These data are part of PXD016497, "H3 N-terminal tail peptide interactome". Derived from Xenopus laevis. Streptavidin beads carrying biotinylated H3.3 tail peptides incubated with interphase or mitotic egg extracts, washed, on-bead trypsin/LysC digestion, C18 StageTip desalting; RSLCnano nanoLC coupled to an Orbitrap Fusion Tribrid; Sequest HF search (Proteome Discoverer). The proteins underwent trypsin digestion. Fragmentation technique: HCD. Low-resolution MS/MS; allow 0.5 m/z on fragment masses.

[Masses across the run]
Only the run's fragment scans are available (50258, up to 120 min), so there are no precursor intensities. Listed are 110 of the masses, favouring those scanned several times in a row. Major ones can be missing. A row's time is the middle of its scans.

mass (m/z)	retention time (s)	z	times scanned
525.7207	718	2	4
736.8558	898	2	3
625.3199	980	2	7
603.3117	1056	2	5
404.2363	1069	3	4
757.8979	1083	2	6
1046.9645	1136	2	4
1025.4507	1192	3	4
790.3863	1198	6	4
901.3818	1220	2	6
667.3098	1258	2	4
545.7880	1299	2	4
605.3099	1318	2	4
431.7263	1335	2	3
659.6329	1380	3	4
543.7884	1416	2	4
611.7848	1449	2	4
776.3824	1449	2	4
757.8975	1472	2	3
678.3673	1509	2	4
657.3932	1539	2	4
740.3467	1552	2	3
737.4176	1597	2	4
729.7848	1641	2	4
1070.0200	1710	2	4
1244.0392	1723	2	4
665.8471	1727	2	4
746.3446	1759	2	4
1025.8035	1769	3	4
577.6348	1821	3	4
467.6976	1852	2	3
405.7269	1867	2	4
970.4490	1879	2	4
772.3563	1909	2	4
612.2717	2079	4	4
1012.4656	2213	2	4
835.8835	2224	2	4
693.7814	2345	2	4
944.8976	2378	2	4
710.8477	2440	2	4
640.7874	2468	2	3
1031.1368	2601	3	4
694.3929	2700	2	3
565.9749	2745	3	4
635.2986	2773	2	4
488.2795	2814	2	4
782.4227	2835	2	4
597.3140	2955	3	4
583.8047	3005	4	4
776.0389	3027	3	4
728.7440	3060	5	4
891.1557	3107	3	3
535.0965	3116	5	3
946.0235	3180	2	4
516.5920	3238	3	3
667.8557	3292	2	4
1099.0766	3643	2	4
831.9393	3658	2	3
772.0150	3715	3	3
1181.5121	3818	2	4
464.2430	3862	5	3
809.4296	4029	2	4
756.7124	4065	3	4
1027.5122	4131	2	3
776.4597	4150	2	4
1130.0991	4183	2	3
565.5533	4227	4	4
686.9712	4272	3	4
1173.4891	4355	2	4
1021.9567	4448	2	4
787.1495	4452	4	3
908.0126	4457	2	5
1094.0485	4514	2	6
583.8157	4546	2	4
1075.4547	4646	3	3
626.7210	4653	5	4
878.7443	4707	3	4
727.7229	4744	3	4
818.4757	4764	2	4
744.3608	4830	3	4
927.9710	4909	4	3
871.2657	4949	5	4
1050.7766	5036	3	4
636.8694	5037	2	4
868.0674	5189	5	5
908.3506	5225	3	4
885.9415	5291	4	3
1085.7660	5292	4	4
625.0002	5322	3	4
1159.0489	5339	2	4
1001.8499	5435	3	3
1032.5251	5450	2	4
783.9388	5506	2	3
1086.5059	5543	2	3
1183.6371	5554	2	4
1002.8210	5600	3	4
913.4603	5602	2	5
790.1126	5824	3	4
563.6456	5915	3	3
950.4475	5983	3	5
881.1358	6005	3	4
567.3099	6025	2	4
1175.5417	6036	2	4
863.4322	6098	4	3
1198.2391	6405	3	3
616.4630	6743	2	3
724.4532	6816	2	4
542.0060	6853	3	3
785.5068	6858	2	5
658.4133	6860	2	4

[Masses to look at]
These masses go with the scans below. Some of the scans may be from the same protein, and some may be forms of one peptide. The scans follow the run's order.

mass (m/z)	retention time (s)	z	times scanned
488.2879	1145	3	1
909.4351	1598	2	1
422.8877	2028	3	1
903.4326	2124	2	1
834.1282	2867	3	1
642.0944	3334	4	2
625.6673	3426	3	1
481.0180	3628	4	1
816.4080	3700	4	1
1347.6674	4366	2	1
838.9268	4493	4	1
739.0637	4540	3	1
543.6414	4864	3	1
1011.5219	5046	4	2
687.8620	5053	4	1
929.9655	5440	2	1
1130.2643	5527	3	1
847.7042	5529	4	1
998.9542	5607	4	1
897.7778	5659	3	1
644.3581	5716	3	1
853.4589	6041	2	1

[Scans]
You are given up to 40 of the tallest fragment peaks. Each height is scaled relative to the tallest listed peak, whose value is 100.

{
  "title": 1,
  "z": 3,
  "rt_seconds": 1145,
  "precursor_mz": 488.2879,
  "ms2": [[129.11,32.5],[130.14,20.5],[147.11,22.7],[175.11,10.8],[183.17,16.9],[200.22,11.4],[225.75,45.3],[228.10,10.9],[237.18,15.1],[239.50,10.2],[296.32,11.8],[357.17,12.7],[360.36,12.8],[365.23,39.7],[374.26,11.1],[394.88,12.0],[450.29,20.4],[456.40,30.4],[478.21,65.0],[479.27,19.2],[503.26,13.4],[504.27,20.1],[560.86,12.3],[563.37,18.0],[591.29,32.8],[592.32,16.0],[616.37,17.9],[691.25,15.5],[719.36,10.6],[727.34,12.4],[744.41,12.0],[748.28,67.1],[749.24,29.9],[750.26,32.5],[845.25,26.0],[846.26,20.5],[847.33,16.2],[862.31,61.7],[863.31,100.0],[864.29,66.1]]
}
Likeliest peptide: RHAILQQLENIK (99%)
Annotated peaks: {"a1 or y1-H2O": 129.11, "y1": 147.11, "b3²⁺": 183.17, "b5²⁺": 296.32, "y3-NH3": 357.17, "b6²⁺": 360.36, "b3": 365.23, "y3": 374.26, "a4": 450.29, "b4": 478.21, "b4 M+1": 479.27, "y4": 503.26, "a5": 563.37, "b5": 591.29, "b5 M+1": 592.32, "y5": 616.37, "b6": 719.36, "y6-NH3": 727.34, "y6": 744.41}

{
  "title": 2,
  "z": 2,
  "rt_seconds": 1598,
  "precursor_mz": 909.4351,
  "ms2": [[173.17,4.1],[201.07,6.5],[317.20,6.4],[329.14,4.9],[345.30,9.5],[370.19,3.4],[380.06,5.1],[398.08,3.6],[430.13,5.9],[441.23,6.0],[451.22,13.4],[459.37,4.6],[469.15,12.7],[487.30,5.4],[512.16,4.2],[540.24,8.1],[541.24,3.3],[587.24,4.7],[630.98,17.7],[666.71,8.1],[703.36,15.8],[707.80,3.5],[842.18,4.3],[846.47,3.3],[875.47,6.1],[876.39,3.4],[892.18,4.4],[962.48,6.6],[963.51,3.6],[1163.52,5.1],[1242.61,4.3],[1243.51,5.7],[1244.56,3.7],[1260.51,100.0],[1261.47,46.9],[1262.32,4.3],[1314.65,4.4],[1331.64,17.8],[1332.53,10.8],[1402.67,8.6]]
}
Likeliest peptide: SLAGSAAPSNSGDGSELAAR (99%)
Annotated peaks: {"a2": 173.17, "b2": 201.07, "y3": 317.20, "b4": 329.14, "b5-H2O": 398.08, "y4": 430.13, "a6": 459.37, "b6-H2O": 469.15, "b6": 487.30, "b7-H2O": 540.24, "y13²⁺": 630.98, "y14²⁺": 666.71, "y7": 703.36, "y9": 875.47, "y9 M+1": 876.39, "y10": 962.48, "y10 M+1": 963.51, "y12": 1163.52, "y13-NH3": 1243.51, "y13-NH3 M+1": 1244.56, "y13": 1260.51, "y13 M+1": 1261.47, "y14-NH3": 1314.65, "y14": 1331.64, "y14 M+1": 1332.53, "y15": 1402.67}

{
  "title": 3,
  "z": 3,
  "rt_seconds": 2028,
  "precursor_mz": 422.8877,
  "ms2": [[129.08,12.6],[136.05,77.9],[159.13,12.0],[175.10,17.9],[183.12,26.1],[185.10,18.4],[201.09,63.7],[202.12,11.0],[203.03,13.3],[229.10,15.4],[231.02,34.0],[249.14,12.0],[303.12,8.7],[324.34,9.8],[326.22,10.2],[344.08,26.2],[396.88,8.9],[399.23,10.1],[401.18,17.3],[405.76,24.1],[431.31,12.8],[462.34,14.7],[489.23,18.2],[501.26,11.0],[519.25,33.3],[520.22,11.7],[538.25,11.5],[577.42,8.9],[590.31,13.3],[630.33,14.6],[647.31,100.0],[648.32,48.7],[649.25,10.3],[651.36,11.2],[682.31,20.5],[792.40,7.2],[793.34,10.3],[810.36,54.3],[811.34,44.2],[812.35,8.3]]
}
Likeliest peptide: LDDLYGTWRK (99%)
Annotated peaks: {"y1-H2O": 129.08, "Imm-Y": 136.05, "Imm-W": 159.13, "a2": 201.09, "b2": 229.10, "y2": 303.12, "y5²⁺": 324.34, "b3": 344.08, "y6²⁺": 405.76, "y7²⁺": 462.34, "y3": 489.23, "y9²⁺": 577.42, "y4": 590.31, "y5-NH3": 630.33, "y5": 647.31, "y5 M+1": 648.32, "y6-H2O": 792.40, "y6-NH3": 793.34, "y6": 810.36}

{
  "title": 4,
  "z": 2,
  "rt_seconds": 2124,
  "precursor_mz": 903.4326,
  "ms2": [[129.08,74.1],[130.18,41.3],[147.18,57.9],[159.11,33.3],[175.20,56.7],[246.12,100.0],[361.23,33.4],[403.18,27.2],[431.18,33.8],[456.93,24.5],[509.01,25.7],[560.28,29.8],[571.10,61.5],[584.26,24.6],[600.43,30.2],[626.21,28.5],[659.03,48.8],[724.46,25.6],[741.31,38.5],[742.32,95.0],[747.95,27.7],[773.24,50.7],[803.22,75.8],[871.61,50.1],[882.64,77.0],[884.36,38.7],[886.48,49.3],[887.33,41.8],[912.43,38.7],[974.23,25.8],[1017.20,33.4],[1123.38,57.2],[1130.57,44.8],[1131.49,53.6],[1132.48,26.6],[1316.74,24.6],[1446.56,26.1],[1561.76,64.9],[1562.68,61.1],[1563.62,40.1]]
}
Likeliest peptide: AGVRGGQDQFNWEDVK (99%)
Annotated peaks: {"b2": 129.08, "y1": 147.18, "Imm-W": 159.11, "y2": 246.12, "y3": 361.23, "b10²⁺": 509.01, "b7": 626.21, "b12²⁺": 659.03, "b8-NH3": 724.46, "b8": 741.31, "b11": 1130.57, "b12": 1316.74}

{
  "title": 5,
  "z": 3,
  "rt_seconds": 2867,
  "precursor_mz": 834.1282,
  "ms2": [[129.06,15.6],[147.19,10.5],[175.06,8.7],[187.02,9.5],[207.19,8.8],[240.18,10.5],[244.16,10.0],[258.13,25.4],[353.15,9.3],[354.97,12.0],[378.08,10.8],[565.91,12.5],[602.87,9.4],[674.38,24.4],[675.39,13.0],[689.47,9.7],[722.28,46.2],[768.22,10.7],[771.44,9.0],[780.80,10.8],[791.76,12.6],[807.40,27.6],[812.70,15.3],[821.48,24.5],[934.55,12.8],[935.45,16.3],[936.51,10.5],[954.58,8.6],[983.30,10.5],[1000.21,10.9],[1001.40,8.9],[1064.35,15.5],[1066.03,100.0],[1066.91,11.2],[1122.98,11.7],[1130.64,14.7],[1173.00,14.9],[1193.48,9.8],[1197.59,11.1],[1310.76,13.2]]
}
Likeliest peptide: GVTIPYRPKPSSSPVIFAGGQVSR (90%)
Annotated peaks: {"a2": 129.06, "y1": 175.06, "b3-H2O": 240.18, "y2-H2O": 244.16, "b3": 258.13, "b4-H2O": 353.15, "y11²⁺": 565.91, "y7": 674.38, "y7 M+1": 675.39, "y8": 821.48, "y9": 934.55, "y18²⁺": 935.45, "y20²⁺": 1066.03, "y11": 1130.64, "y22²⁺": 1173.00}

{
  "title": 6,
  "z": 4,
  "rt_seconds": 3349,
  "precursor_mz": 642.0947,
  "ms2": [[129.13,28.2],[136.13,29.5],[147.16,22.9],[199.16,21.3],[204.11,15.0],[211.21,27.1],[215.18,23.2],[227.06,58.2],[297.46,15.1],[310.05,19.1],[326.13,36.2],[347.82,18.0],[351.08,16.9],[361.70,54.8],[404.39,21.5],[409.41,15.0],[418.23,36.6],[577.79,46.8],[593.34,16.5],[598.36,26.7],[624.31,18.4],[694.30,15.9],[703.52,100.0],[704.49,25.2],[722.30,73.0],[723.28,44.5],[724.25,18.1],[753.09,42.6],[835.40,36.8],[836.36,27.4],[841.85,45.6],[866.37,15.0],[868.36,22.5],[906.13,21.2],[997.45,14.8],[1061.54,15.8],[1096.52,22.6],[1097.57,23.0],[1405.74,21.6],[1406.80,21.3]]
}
Likeliest peptide: GHRIEEIPEVPLVVEDKVESYK (99%)
Annotated peaks: {"y1-H2O": 129.13, "Imm-Y": 136.13, "y1": 147.16, "y3²⁺": 199.16, "b5²⁺": 297.46, "y2": 310.05, "b3": 351.08, "b6²⁺": 361.70, "b7²⁺": 418.23, "y15³⁺": 577.79, "b5": 593.34, "y10²⁺": 598.36, "a6 or y12-H2O²⁺": 694.30, "y12²⁺": 703.52, "b6": 722.30, "b6 M+1": 723.28, "y13²⁺": 753.09, "b7": 835.40, "y15²⁺": 866.37, "y7": 868.36, "y8": 997.45, "b9": 1061.54, "y9": 1096.52, "y12": 1405.74, "y12 M+1": 1406.80}

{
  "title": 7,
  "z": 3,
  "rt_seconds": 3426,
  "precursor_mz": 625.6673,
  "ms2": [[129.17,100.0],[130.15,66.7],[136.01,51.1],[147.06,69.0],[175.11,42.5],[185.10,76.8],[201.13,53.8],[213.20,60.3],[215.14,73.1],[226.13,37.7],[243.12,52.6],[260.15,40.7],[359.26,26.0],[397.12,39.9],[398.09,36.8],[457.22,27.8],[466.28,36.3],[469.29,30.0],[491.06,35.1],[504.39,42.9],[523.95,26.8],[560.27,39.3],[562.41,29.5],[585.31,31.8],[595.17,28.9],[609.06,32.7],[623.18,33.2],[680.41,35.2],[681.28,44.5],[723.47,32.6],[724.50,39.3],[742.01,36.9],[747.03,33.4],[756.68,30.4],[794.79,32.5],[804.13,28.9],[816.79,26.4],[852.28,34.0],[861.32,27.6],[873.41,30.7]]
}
Likeliest peptide: ELLQNSSNKEDIPFLK (85%)
Annotated peaks: {"y1-H2O": 129.17, "y1": 147.06, "a2": 215.14, "b2": 243.12, "y2": 260.15, "y4": 504.39, "y14²⁺": 816.79, "y7": 861.32, "y15²⁺": 873.41}

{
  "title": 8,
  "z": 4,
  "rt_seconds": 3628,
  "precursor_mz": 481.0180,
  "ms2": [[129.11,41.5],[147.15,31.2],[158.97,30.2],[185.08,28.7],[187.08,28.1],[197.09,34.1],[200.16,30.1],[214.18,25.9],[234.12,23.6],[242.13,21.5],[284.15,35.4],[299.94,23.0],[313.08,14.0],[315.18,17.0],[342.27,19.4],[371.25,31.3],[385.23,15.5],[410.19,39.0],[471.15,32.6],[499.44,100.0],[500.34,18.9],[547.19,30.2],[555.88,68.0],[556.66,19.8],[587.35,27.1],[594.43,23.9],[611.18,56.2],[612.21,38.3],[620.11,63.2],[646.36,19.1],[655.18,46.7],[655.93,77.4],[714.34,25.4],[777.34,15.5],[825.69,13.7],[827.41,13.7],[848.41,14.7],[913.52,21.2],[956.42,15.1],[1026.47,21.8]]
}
Likeliest peptide: QLADALAQLSIRDELHK (99%)
Annotated peaks: {"y1-H2O": 129.11, "y1": 147.15, "a2": 214.18, "b2": 242.13, "y2": 284.15, "b3": 313.08, "b7²⁺": 342.27, "y9³⁺": 371.25, "b4-H2O": 410.19, "y8²⁺": 499.44, "y9²⁺": 555.88, "b6-H2O": 594.43, "y10²⁺": 620.11, "y11-H2O²⁺": 646.36, "y11²⁺": 655.18}

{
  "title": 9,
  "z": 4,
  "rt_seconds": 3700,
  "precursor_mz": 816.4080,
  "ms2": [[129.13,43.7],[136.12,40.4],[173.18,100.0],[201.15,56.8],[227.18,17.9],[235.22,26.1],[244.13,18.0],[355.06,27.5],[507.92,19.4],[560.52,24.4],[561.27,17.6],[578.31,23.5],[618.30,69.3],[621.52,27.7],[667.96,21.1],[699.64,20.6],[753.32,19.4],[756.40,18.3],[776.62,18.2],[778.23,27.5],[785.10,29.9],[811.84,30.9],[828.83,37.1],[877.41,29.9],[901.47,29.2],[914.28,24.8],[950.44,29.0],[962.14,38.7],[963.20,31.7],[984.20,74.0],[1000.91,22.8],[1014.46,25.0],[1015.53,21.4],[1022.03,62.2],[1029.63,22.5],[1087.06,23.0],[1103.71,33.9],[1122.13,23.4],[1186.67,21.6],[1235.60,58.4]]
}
Likeliest peptide: TVITM[+15.9949]AADRGAFIDQSQSLNIHVAEPNYGK (90%)
Annotated peaks: {"y1-H2O": 129.13, "Imm-Y": 136.12, "a2": 173.18, "b2": 201.15, "y9²⁺ or b10-H2O²⁺": 507.92, "y5": 578.31, "y11²⁺": 621.52, "y7": 778.23, "p-H2O⁴⁺": 811.84, "y15²⁺": 828.83, "y8": 877.41, "y25³⁺": 901.47, "y17²⁺ or y26³⁺": 950.44, "y27³⁺": 984.20, "y9": 1014.46, "b11": 1103.71}

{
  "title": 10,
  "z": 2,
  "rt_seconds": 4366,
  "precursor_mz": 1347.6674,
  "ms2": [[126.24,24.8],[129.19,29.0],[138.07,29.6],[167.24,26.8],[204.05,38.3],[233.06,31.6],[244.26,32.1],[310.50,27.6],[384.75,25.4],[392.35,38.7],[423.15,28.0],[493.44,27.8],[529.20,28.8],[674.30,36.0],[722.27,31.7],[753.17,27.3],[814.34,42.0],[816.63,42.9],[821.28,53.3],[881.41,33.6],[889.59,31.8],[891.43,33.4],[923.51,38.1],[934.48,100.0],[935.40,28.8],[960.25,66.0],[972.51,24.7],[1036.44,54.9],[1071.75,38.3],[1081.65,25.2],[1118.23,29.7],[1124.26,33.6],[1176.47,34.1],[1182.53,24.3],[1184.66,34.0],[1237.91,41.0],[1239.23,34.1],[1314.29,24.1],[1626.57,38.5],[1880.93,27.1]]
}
Likeliest peptide: AQQVWHAIIESQTETGTPYMLYK (90%)
Annotated peaks: {"y1-H2O": 129.19, "y3": 423.15, "a6": 722.27, "y6": 814.34, "b7": 821.28, "y15²⁺ or b16-H2O²⁺": 881.41, "b8": 934.48, "b8 M+1": 935.40, "y8": 972.51, "b10": 1176.47, "b17": 1880.93}

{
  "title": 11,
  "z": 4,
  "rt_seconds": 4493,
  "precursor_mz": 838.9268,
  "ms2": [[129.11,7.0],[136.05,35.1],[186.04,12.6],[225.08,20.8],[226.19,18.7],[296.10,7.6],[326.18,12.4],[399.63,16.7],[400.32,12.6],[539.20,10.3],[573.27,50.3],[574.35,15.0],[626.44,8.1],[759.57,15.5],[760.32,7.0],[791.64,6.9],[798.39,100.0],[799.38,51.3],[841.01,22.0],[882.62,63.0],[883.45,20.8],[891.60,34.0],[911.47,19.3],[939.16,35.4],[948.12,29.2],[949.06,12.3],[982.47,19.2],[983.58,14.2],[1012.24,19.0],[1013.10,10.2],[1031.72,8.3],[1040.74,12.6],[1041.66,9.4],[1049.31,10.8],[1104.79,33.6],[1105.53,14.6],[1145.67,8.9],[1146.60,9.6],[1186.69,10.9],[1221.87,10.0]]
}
Likeliest peptide: SHTGGVSLDAVDLHGAYTIQGQYAIPQPDLTK (90%)
Annotated peaks: {"y1-H2O": 129.11, "Imm-Y": 136.05, "b2": 225.08, "b3": 326.18, "y7²⁺": 399.63, "b6": 539.20, "y5": 573.27, "y5 M+1": 574.35, "b16²⁺": 759.57, "y7": 798.39, "y7 M+1": 799.38, "b17²⁺": 841.01, "b18-H2O²⁺": 882.62, "b18²⁺": 891.60, "y8": 911.47, "y26³⁺ or b19-H2O²⁺": 939.16, "b19²⁺": 948.12, "y9": 982.47, "y9 M+1": 983.58, "b20²⁺": 1012.24, "b21²⁺": 1040.74, "b22²⁺": 1104.79, "y10": 1145.67, "b24²⁺": 1221.87}

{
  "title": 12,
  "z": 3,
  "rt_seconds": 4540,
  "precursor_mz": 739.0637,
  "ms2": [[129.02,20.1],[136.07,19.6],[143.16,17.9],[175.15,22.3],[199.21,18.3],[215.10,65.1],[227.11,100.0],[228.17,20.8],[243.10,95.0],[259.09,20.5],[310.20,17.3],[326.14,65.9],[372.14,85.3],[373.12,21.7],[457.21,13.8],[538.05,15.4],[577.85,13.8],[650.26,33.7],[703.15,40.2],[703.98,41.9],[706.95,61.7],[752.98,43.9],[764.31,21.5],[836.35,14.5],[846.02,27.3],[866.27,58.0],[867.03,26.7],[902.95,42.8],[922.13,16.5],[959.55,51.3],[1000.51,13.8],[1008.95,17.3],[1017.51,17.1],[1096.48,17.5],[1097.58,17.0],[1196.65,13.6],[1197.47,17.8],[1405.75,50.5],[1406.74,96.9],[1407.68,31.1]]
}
Against scan 6, this peptide measures about 350.18 Da lighter. Recurring here: scan 6's y2, y3²⁺, y9, y12, y12²⁺, y13²⁺, y15²⁺ and y15³⁺. Shifted by that mass: that scan's b5 to 243.10 (b2 here), b6 to 372.14 (b3 here).
Likeliest peptide: IEEIPEVPLVVEDKVESYK (90%)
Annotated peaks: {"y1-H2O": 129.02, "Imm-Y": 136.07, "y3²⁺": 199.21, "a2": 215.10, "b2": 243.10, "y2": 310.20, "b3": 372.14, "b3 M+1": 373.12, "a4": 457.21, "y15³⁺": 577.85, "y12²⁺": 703.15, "y13²⁺": 752.98, "b15-H2O²⁺": 836.35, "y15²⁺": 866.27, "y9": 1096.48, "y12": 1405.75}

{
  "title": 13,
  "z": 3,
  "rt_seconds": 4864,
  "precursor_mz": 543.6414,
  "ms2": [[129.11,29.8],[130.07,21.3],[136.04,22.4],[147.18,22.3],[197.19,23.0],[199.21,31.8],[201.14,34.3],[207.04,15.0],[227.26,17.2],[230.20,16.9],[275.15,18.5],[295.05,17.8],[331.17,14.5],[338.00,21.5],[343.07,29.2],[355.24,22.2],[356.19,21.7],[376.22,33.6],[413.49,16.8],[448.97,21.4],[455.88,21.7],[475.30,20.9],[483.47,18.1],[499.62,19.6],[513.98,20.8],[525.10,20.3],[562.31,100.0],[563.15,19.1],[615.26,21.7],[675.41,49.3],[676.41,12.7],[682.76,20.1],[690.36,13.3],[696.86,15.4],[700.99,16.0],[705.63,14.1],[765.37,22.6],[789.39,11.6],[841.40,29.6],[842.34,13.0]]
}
Likeliest peptide: LIQLEEDIISVTQK (99%)
Annotated peaks: {"y1-H2O": 129.11, "y1": 147.18, "a2": 199.21, "b2": 227.26, "y2": 275.15, "b3": 355.24, "y3": 376.22, "y4": 475.30, "y5": 562.31, "y5 M+1": 563.15, "y6": 675.41, "y6 M+1": 676.41, "b7": 841.40, "b7 M+1": 842.34}

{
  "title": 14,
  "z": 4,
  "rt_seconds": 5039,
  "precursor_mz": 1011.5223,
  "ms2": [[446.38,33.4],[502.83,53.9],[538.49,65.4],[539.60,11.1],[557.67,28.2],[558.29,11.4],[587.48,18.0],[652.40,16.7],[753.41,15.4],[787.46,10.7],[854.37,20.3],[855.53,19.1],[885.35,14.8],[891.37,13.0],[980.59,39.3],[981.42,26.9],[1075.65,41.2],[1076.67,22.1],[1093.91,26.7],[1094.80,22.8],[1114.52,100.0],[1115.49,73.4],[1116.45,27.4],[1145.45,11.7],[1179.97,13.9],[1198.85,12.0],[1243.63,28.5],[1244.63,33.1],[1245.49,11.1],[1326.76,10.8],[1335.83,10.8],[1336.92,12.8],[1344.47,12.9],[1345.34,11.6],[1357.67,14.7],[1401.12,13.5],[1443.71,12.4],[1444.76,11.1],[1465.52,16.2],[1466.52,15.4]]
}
Likeliest peptide: HGIRNSLLLAPMPTASTAQILGNNESIEPYTSNIYTR (90%)
Annotated peaks: {"b8²⁺": 446.38, "b9²⁺": 502.83, "b10²⁺": 538.49, "b12²⁺": 652.40, "y6": 753.41, "y7": 854.37, "b19²⁺": 980.59, "b10": 1075.65, "b10 M+1": 1076.67, "b21²⁺": 1093.91, "y9": 1114.52, "y9 M+1": 1115.49, "y10": 1243.63, "b26²⁺": 1344.47, "b27²⁺": 1401.12, "y12": 1443.71, "y12 M+1": 1444.76, "b28²⁺": 1465.52}

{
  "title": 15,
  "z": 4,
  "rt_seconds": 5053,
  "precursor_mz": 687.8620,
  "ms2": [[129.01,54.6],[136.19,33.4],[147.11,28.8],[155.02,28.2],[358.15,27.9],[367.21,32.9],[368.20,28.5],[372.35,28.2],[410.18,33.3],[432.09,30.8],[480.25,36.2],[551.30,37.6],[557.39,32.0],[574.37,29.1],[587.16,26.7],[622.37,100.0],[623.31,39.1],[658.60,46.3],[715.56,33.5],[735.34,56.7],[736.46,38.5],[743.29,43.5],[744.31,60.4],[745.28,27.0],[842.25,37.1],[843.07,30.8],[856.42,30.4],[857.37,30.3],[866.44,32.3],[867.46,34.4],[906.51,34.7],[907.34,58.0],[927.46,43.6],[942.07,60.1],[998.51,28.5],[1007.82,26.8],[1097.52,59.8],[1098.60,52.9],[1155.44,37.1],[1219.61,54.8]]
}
Likeliest peptide: LSREQELAAVKQAEEEAMLAALGYK (99%)
Annotated peaks: {"y1-H2O": 129.01, "Imm-Y": 136.19, "y1": 147.11, "y3": 367.21, "b6²⁺": 372.35, "y4": 480.25, "y5": 551.30, "y6": 622.37, "y6 M+1": 623.31, "y7": 735.34, "b6": 743.29, "b15²⁺": 842.25, "b7": 856.42, "y8": 866.44, "b16²⁺": 906.51, "b8": 927.46, "b17²⁺": 942.07, "b9": 998.51, "b18²⁺": 1007.82, "b10": 1097.52, "b10 M+1": 1098.60}

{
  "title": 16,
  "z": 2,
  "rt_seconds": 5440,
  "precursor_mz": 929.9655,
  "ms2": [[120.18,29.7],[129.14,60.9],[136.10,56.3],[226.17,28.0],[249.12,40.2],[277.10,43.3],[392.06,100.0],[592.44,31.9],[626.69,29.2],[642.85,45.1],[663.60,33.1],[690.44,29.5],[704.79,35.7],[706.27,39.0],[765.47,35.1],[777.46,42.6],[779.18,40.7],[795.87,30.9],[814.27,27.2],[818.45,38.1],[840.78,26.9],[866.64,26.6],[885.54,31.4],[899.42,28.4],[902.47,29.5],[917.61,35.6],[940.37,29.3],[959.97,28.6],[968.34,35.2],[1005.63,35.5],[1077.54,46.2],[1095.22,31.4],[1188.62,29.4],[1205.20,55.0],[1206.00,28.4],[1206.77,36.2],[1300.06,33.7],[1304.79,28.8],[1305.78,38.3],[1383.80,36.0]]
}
Likeliest peptide: FEDYVQSVDIAAFNKI (99%)
Annotated peaks: {"Imm-Y": 136.10, "a2": 249.12, "b2": 277.10, "b3": 392.06, "y5": 592.44, "a8": 940.37, "b8": 968.34, "y10": 1077.54, "y11-NH3": 1188.62, "y12": 1304.79}

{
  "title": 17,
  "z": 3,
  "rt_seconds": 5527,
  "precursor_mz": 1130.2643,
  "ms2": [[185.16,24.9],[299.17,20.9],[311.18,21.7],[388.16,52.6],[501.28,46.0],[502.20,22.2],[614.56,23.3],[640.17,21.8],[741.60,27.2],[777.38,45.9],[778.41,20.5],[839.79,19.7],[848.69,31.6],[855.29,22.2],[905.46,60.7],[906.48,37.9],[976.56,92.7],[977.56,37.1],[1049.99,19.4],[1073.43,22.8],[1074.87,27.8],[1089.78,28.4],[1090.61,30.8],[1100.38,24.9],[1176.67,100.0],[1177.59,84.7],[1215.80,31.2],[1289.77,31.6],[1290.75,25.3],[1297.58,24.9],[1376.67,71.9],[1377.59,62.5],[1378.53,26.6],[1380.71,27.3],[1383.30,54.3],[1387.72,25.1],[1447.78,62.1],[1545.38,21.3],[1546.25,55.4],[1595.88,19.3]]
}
Likeliest peptide: IANPVEGSNDRQVTITGSTASISLAQ[+0.9840]YLINVR (75%); alternatively IANPVEGSNDRQVTITGSTASISLAQYLINVR with an M+1 precursor (10%)
The 1 Da shift has two readings: isotope or deamidation.
Annotated peaks, taking the likeliest candidate: {"b2": 185.16, "b3": 299.17, "y3": 388.16, "y4": 501.28, "y5": 614.56, "b14²⁺": 741.60, "y6": 777.38, "y6 M+1": 778.41, "b16-H2O²⁺ or b16-NH3²⁺": 839.79, "b16²⁺": 848.69, "y7": 906.48, "y8": 977.56, "b21²⁺": 1049.99, "y9": 1090.61, "y10": 1177.59, "y11": 1290.75, "b26-H2O²⁺": 1297.58, "b13": 1380.71, "y26²⁺": 1383.30, "y27²⁺": 1447.78, "y29²⁺": 1546.25}

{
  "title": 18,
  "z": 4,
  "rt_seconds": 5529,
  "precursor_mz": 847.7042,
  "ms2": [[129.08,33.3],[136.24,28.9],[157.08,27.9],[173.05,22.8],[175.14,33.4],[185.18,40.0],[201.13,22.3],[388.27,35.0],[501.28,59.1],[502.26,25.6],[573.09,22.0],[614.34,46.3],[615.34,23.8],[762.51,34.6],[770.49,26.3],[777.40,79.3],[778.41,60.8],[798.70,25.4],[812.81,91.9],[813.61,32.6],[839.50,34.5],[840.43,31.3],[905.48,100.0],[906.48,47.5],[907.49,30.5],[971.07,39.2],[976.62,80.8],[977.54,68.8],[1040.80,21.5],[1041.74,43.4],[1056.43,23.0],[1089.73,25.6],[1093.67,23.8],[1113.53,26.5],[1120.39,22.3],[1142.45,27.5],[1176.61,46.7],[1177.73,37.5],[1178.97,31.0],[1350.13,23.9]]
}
Likeliest peptide: IANPVEGSNDRQVTITGSTASISLAQYLINVR (90%)
Annotated peaks: {"Imm-Y": 136.24, "a2 or y1-H2O": 157.08, "y1": 175.14, "b2": 185.18, "y3": 388.27, "y4": 501.28, "y4 M+1": 502.26, "y5": 614.34, "y5 M+1": 615.34, "y6": 777.40, "b16-H2O²⁺": 839.50, "y7": 905.48, "y7 M+1": 906.48, "b19²⁺": 971.07, "y8": 976.62, "y9": 1089.73, "y10": 1176.61, "y10 M+1": 1177.73}

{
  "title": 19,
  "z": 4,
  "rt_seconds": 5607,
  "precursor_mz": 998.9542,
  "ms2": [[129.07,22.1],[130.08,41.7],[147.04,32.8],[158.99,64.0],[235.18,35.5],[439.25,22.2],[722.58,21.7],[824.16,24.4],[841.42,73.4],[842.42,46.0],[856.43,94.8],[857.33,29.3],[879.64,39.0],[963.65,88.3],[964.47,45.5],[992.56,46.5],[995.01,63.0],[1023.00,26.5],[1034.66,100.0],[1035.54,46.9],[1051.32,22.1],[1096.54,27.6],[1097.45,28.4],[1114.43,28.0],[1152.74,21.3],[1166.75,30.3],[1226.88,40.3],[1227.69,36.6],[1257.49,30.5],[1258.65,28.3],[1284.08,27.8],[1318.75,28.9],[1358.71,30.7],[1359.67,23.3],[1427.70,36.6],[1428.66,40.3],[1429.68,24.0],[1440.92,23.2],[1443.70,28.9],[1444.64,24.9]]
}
Likeliest peptide: RVENNLDWSLM[+15.9949]CPHE[-18.0106]CPGLEEVWGDKFEELYEK (25%)
Annotated peaks: {"y1": 147.04, "Imm-W": 158.99, "y3": 439.25, "y11²⁺": 722.58, "b7": 841.42, "b7 M+1": 842.42, "b14²⁺": 856.43, "b16²⁺": 963.65, "y17²⁺": 1034.66, "b9-H2O": 1096.54, "b9-NH3 or b19²⁺": 1097.45, "b9": 1114.43, "b20-H2O²⁺": 1152.74, "y10": 1257.49, "y11": 1443.70, "y11 M+1": 1444.64}

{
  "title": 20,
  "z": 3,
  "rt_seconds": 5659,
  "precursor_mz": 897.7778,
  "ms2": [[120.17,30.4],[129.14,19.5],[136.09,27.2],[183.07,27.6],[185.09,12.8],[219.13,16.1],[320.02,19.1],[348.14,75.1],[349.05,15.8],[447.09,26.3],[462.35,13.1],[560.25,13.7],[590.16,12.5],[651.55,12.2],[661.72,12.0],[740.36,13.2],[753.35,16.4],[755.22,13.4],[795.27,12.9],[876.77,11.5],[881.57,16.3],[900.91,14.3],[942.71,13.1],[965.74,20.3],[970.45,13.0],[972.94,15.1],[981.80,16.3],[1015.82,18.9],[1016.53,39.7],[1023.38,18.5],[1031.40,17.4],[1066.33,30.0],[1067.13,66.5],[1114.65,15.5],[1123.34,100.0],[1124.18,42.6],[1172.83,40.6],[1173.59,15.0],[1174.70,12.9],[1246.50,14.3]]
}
Likeliest peptide: [+42.0106]-SAFVITTEQVWLDKYKYDDAEK (99%)
Annotated peaks: {"Imm-F": 120.17, "y1-H2O": 129.14, "Imm-Y": 136.09, "b2-H2O": 183.07, "a3": 320.02, "b3": 348.14, "b4": 447.09, "y4": 462.35, "b5": 560.25, "b16³⁺": 651.55, "y6": 740.36, "y14²⁺": 900.91, "y15²⁺": 965.74, "y16²⁺": 1015.82, "y8": 1031.40, "y17²⁺": 1066.33, "y18²⁺": 1123.34, "y19²⁺ or b19²⁺": 1172.83, "y20²⁺": 1246.50}

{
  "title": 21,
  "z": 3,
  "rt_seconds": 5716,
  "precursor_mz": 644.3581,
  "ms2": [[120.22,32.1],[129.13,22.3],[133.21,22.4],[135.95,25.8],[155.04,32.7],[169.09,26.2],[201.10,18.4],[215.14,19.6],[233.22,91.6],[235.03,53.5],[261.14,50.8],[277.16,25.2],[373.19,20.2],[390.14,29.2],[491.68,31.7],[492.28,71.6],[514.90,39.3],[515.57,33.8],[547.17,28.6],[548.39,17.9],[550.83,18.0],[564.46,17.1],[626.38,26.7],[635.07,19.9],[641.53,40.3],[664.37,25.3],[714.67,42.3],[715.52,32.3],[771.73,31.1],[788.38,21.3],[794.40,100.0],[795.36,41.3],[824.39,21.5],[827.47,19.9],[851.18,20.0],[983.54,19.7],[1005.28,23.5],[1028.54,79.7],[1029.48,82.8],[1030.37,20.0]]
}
Likeliest peptide: IFEIFGPVPHPFYVIR (99%)
Annotated peaks: {"Imm-F": 120.22, "Imm-Y": 135.95, "a2": 233.22, "b2": 261.14, "b3": 390.14, "b9-H2O²⁺": 491.68, "y8²⁺ or y13³⁺": 514.90, "y9²⁺": 564.46, "y11²⁺": 641.53, "y12²⁺": 714.67, "y13²⁺": 771.73, "y6": 794.40, "y6 M+1": 795.36, "y8": 1028.54}

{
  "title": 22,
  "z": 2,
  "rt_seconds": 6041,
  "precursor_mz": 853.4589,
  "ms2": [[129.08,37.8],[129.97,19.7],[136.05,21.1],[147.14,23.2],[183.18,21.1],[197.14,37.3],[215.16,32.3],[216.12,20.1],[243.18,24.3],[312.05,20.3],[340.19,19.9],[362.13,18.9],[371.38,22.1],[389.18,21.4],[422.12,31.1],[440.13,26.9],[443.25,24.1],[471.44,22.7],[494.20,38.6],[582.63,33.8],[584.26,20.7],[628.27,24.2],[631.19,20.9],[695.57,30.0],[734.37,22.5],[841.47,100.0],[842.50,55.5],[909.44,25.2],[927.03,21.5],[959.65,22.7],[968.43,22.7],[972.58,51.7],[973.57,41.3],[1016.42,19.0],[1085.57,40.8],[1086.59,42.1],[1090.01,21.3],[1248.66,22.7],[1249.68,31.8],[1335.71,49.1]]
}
Likeliest peptide: ELQSYLMPLEIELK (99%)
Annotated peaks: {"y1-H2O": 129.08, "Imm-Y": 136.05, "y1": 147.14, "a2": 215.16, "b2 or y2-NH3": 243.18, "y3": 389.18, "b4-H2O": 440.13, "b6": 734.37, "y7": 841.47, "y7 M+1": 842.50, "y8": 972.58, "y9": 1085.57, "y10": 1248.66, "y11": 1335.71}

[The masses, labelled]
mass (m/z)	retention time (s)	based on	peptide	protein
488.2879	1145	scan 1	RHAILQQLENIK	rpl4-b (or a close relative)
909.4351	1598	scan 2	SLAGSAAPSNSGDGSELAAR	a variant or close relative of eef1d
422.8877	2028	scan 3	LDDLYGTWRK	rpl4-b (or a close relative)
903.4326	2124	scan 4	AGVRGGQDQFNWEDVK	c6h1orf35.L
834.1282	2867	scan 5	GVTIPYRPKPSSSPVIFAGGQVSR	pcbp3.L
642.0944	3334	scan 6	GHRIEEIPEVPLVVEDKVESYK	rpl4-b (or a close relative)
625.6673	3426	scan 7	ELLQNSSNKEDIPFLK	a variant or close relative of tax1bp1.S
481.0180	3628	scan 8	QLADALAQLSIRDELHK	tax1bp1.S
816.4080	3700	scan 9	TVITM[+15.9949]AADRGAFIDQSQSLNIHVAEPNYGK	rrm1.S
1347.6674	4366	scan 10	AQQVWHAIIESQTETGTPYMLYK	a variant or close relative of rrm1.S
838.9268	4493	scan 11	SHTGGVSLDAVDLHGAYTIQGQYAIPQPDLTK	pcbp3.L
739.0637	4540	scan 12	IEEIPEVPLVVEDKVESYK	rpl4-b (or a close relative)
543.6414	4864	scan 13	LIQLEEDIISVTQK	tax1bp1.S
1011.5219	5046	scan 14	HGIRNSLLLAPMPTASTAQILGNNESIEPYTSNIYTR	rrm1.S
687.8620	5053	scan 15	LSREQELAAVKQAEEEAMLAALGYK	c6h1orf35.L
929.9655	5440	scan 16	FEDYVQSVDIAAFNKI	eef1d
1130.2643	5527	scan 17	IANPVEGSNDRQVTITGSTASISLAQ[+0.9840]YLINVR (uncertain)	pcbp3.L
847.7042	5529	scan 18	IANPVEGSNDRQVTITGSTASISLAQYLINVR	pcbp3.L
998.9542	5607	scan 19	RVENNLDWSLM[+15.9949]CPHE[-18.0106]CPGLEEVWGDKFEELYEK (only a guess)	rrm1.S, if the peptide is right
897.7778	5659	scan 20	[+42.0106]-SAFVITTEQVWLDKYKYDDAEK	eef1d
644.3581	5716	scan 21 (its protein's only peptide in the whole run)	IFEIFGPVPHPFYVIR	naf1.L (rests on one peptide)
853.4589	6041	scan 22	ELQSYLMPLEIELK	nup98l.L

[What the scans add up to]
- Scans 1, 3, 6 and 12: 4 peptides of Large ribosomal subunit protein uL4B (rpl4-b, P02385). These scans cover residues 145-166, 264-273 and 341-352 of its 401 residues. Each could also come from a close relative.
- Scans 2, 16 and 20: 3 peptides of Elongation factor 1-delta (eef1d, P29693) or of its close relatives.
- Scans 4 and 15: 2 peptides of Uncharacterized protein LOC100381080 (c6h1orf35.L, Q32NX2). These scans cover residues 7-22 and 61-85 of its 305 residues.
- Scans 5, 11, 17 and 18: 3 peptides of K Homology domain-containing protein (pcbp3.L, A0A974DR24). These scans cover residues 173-196, 213-244 and 311-342 of its 353 residues.
- Scans 7, 8 and 13: 3 peptides of Tax1 binding protein 1 S homeolog isoform X1 (tax1bp1.S, A0A8J1L236) or of its close relatives.
- Scans 9, 10 and 14: 3 peptides of Ribonucleoside-diphosphate reductase (rrm1.S, A0A8J1MGU0) or of its close relatives. Scan 19 may belong here too.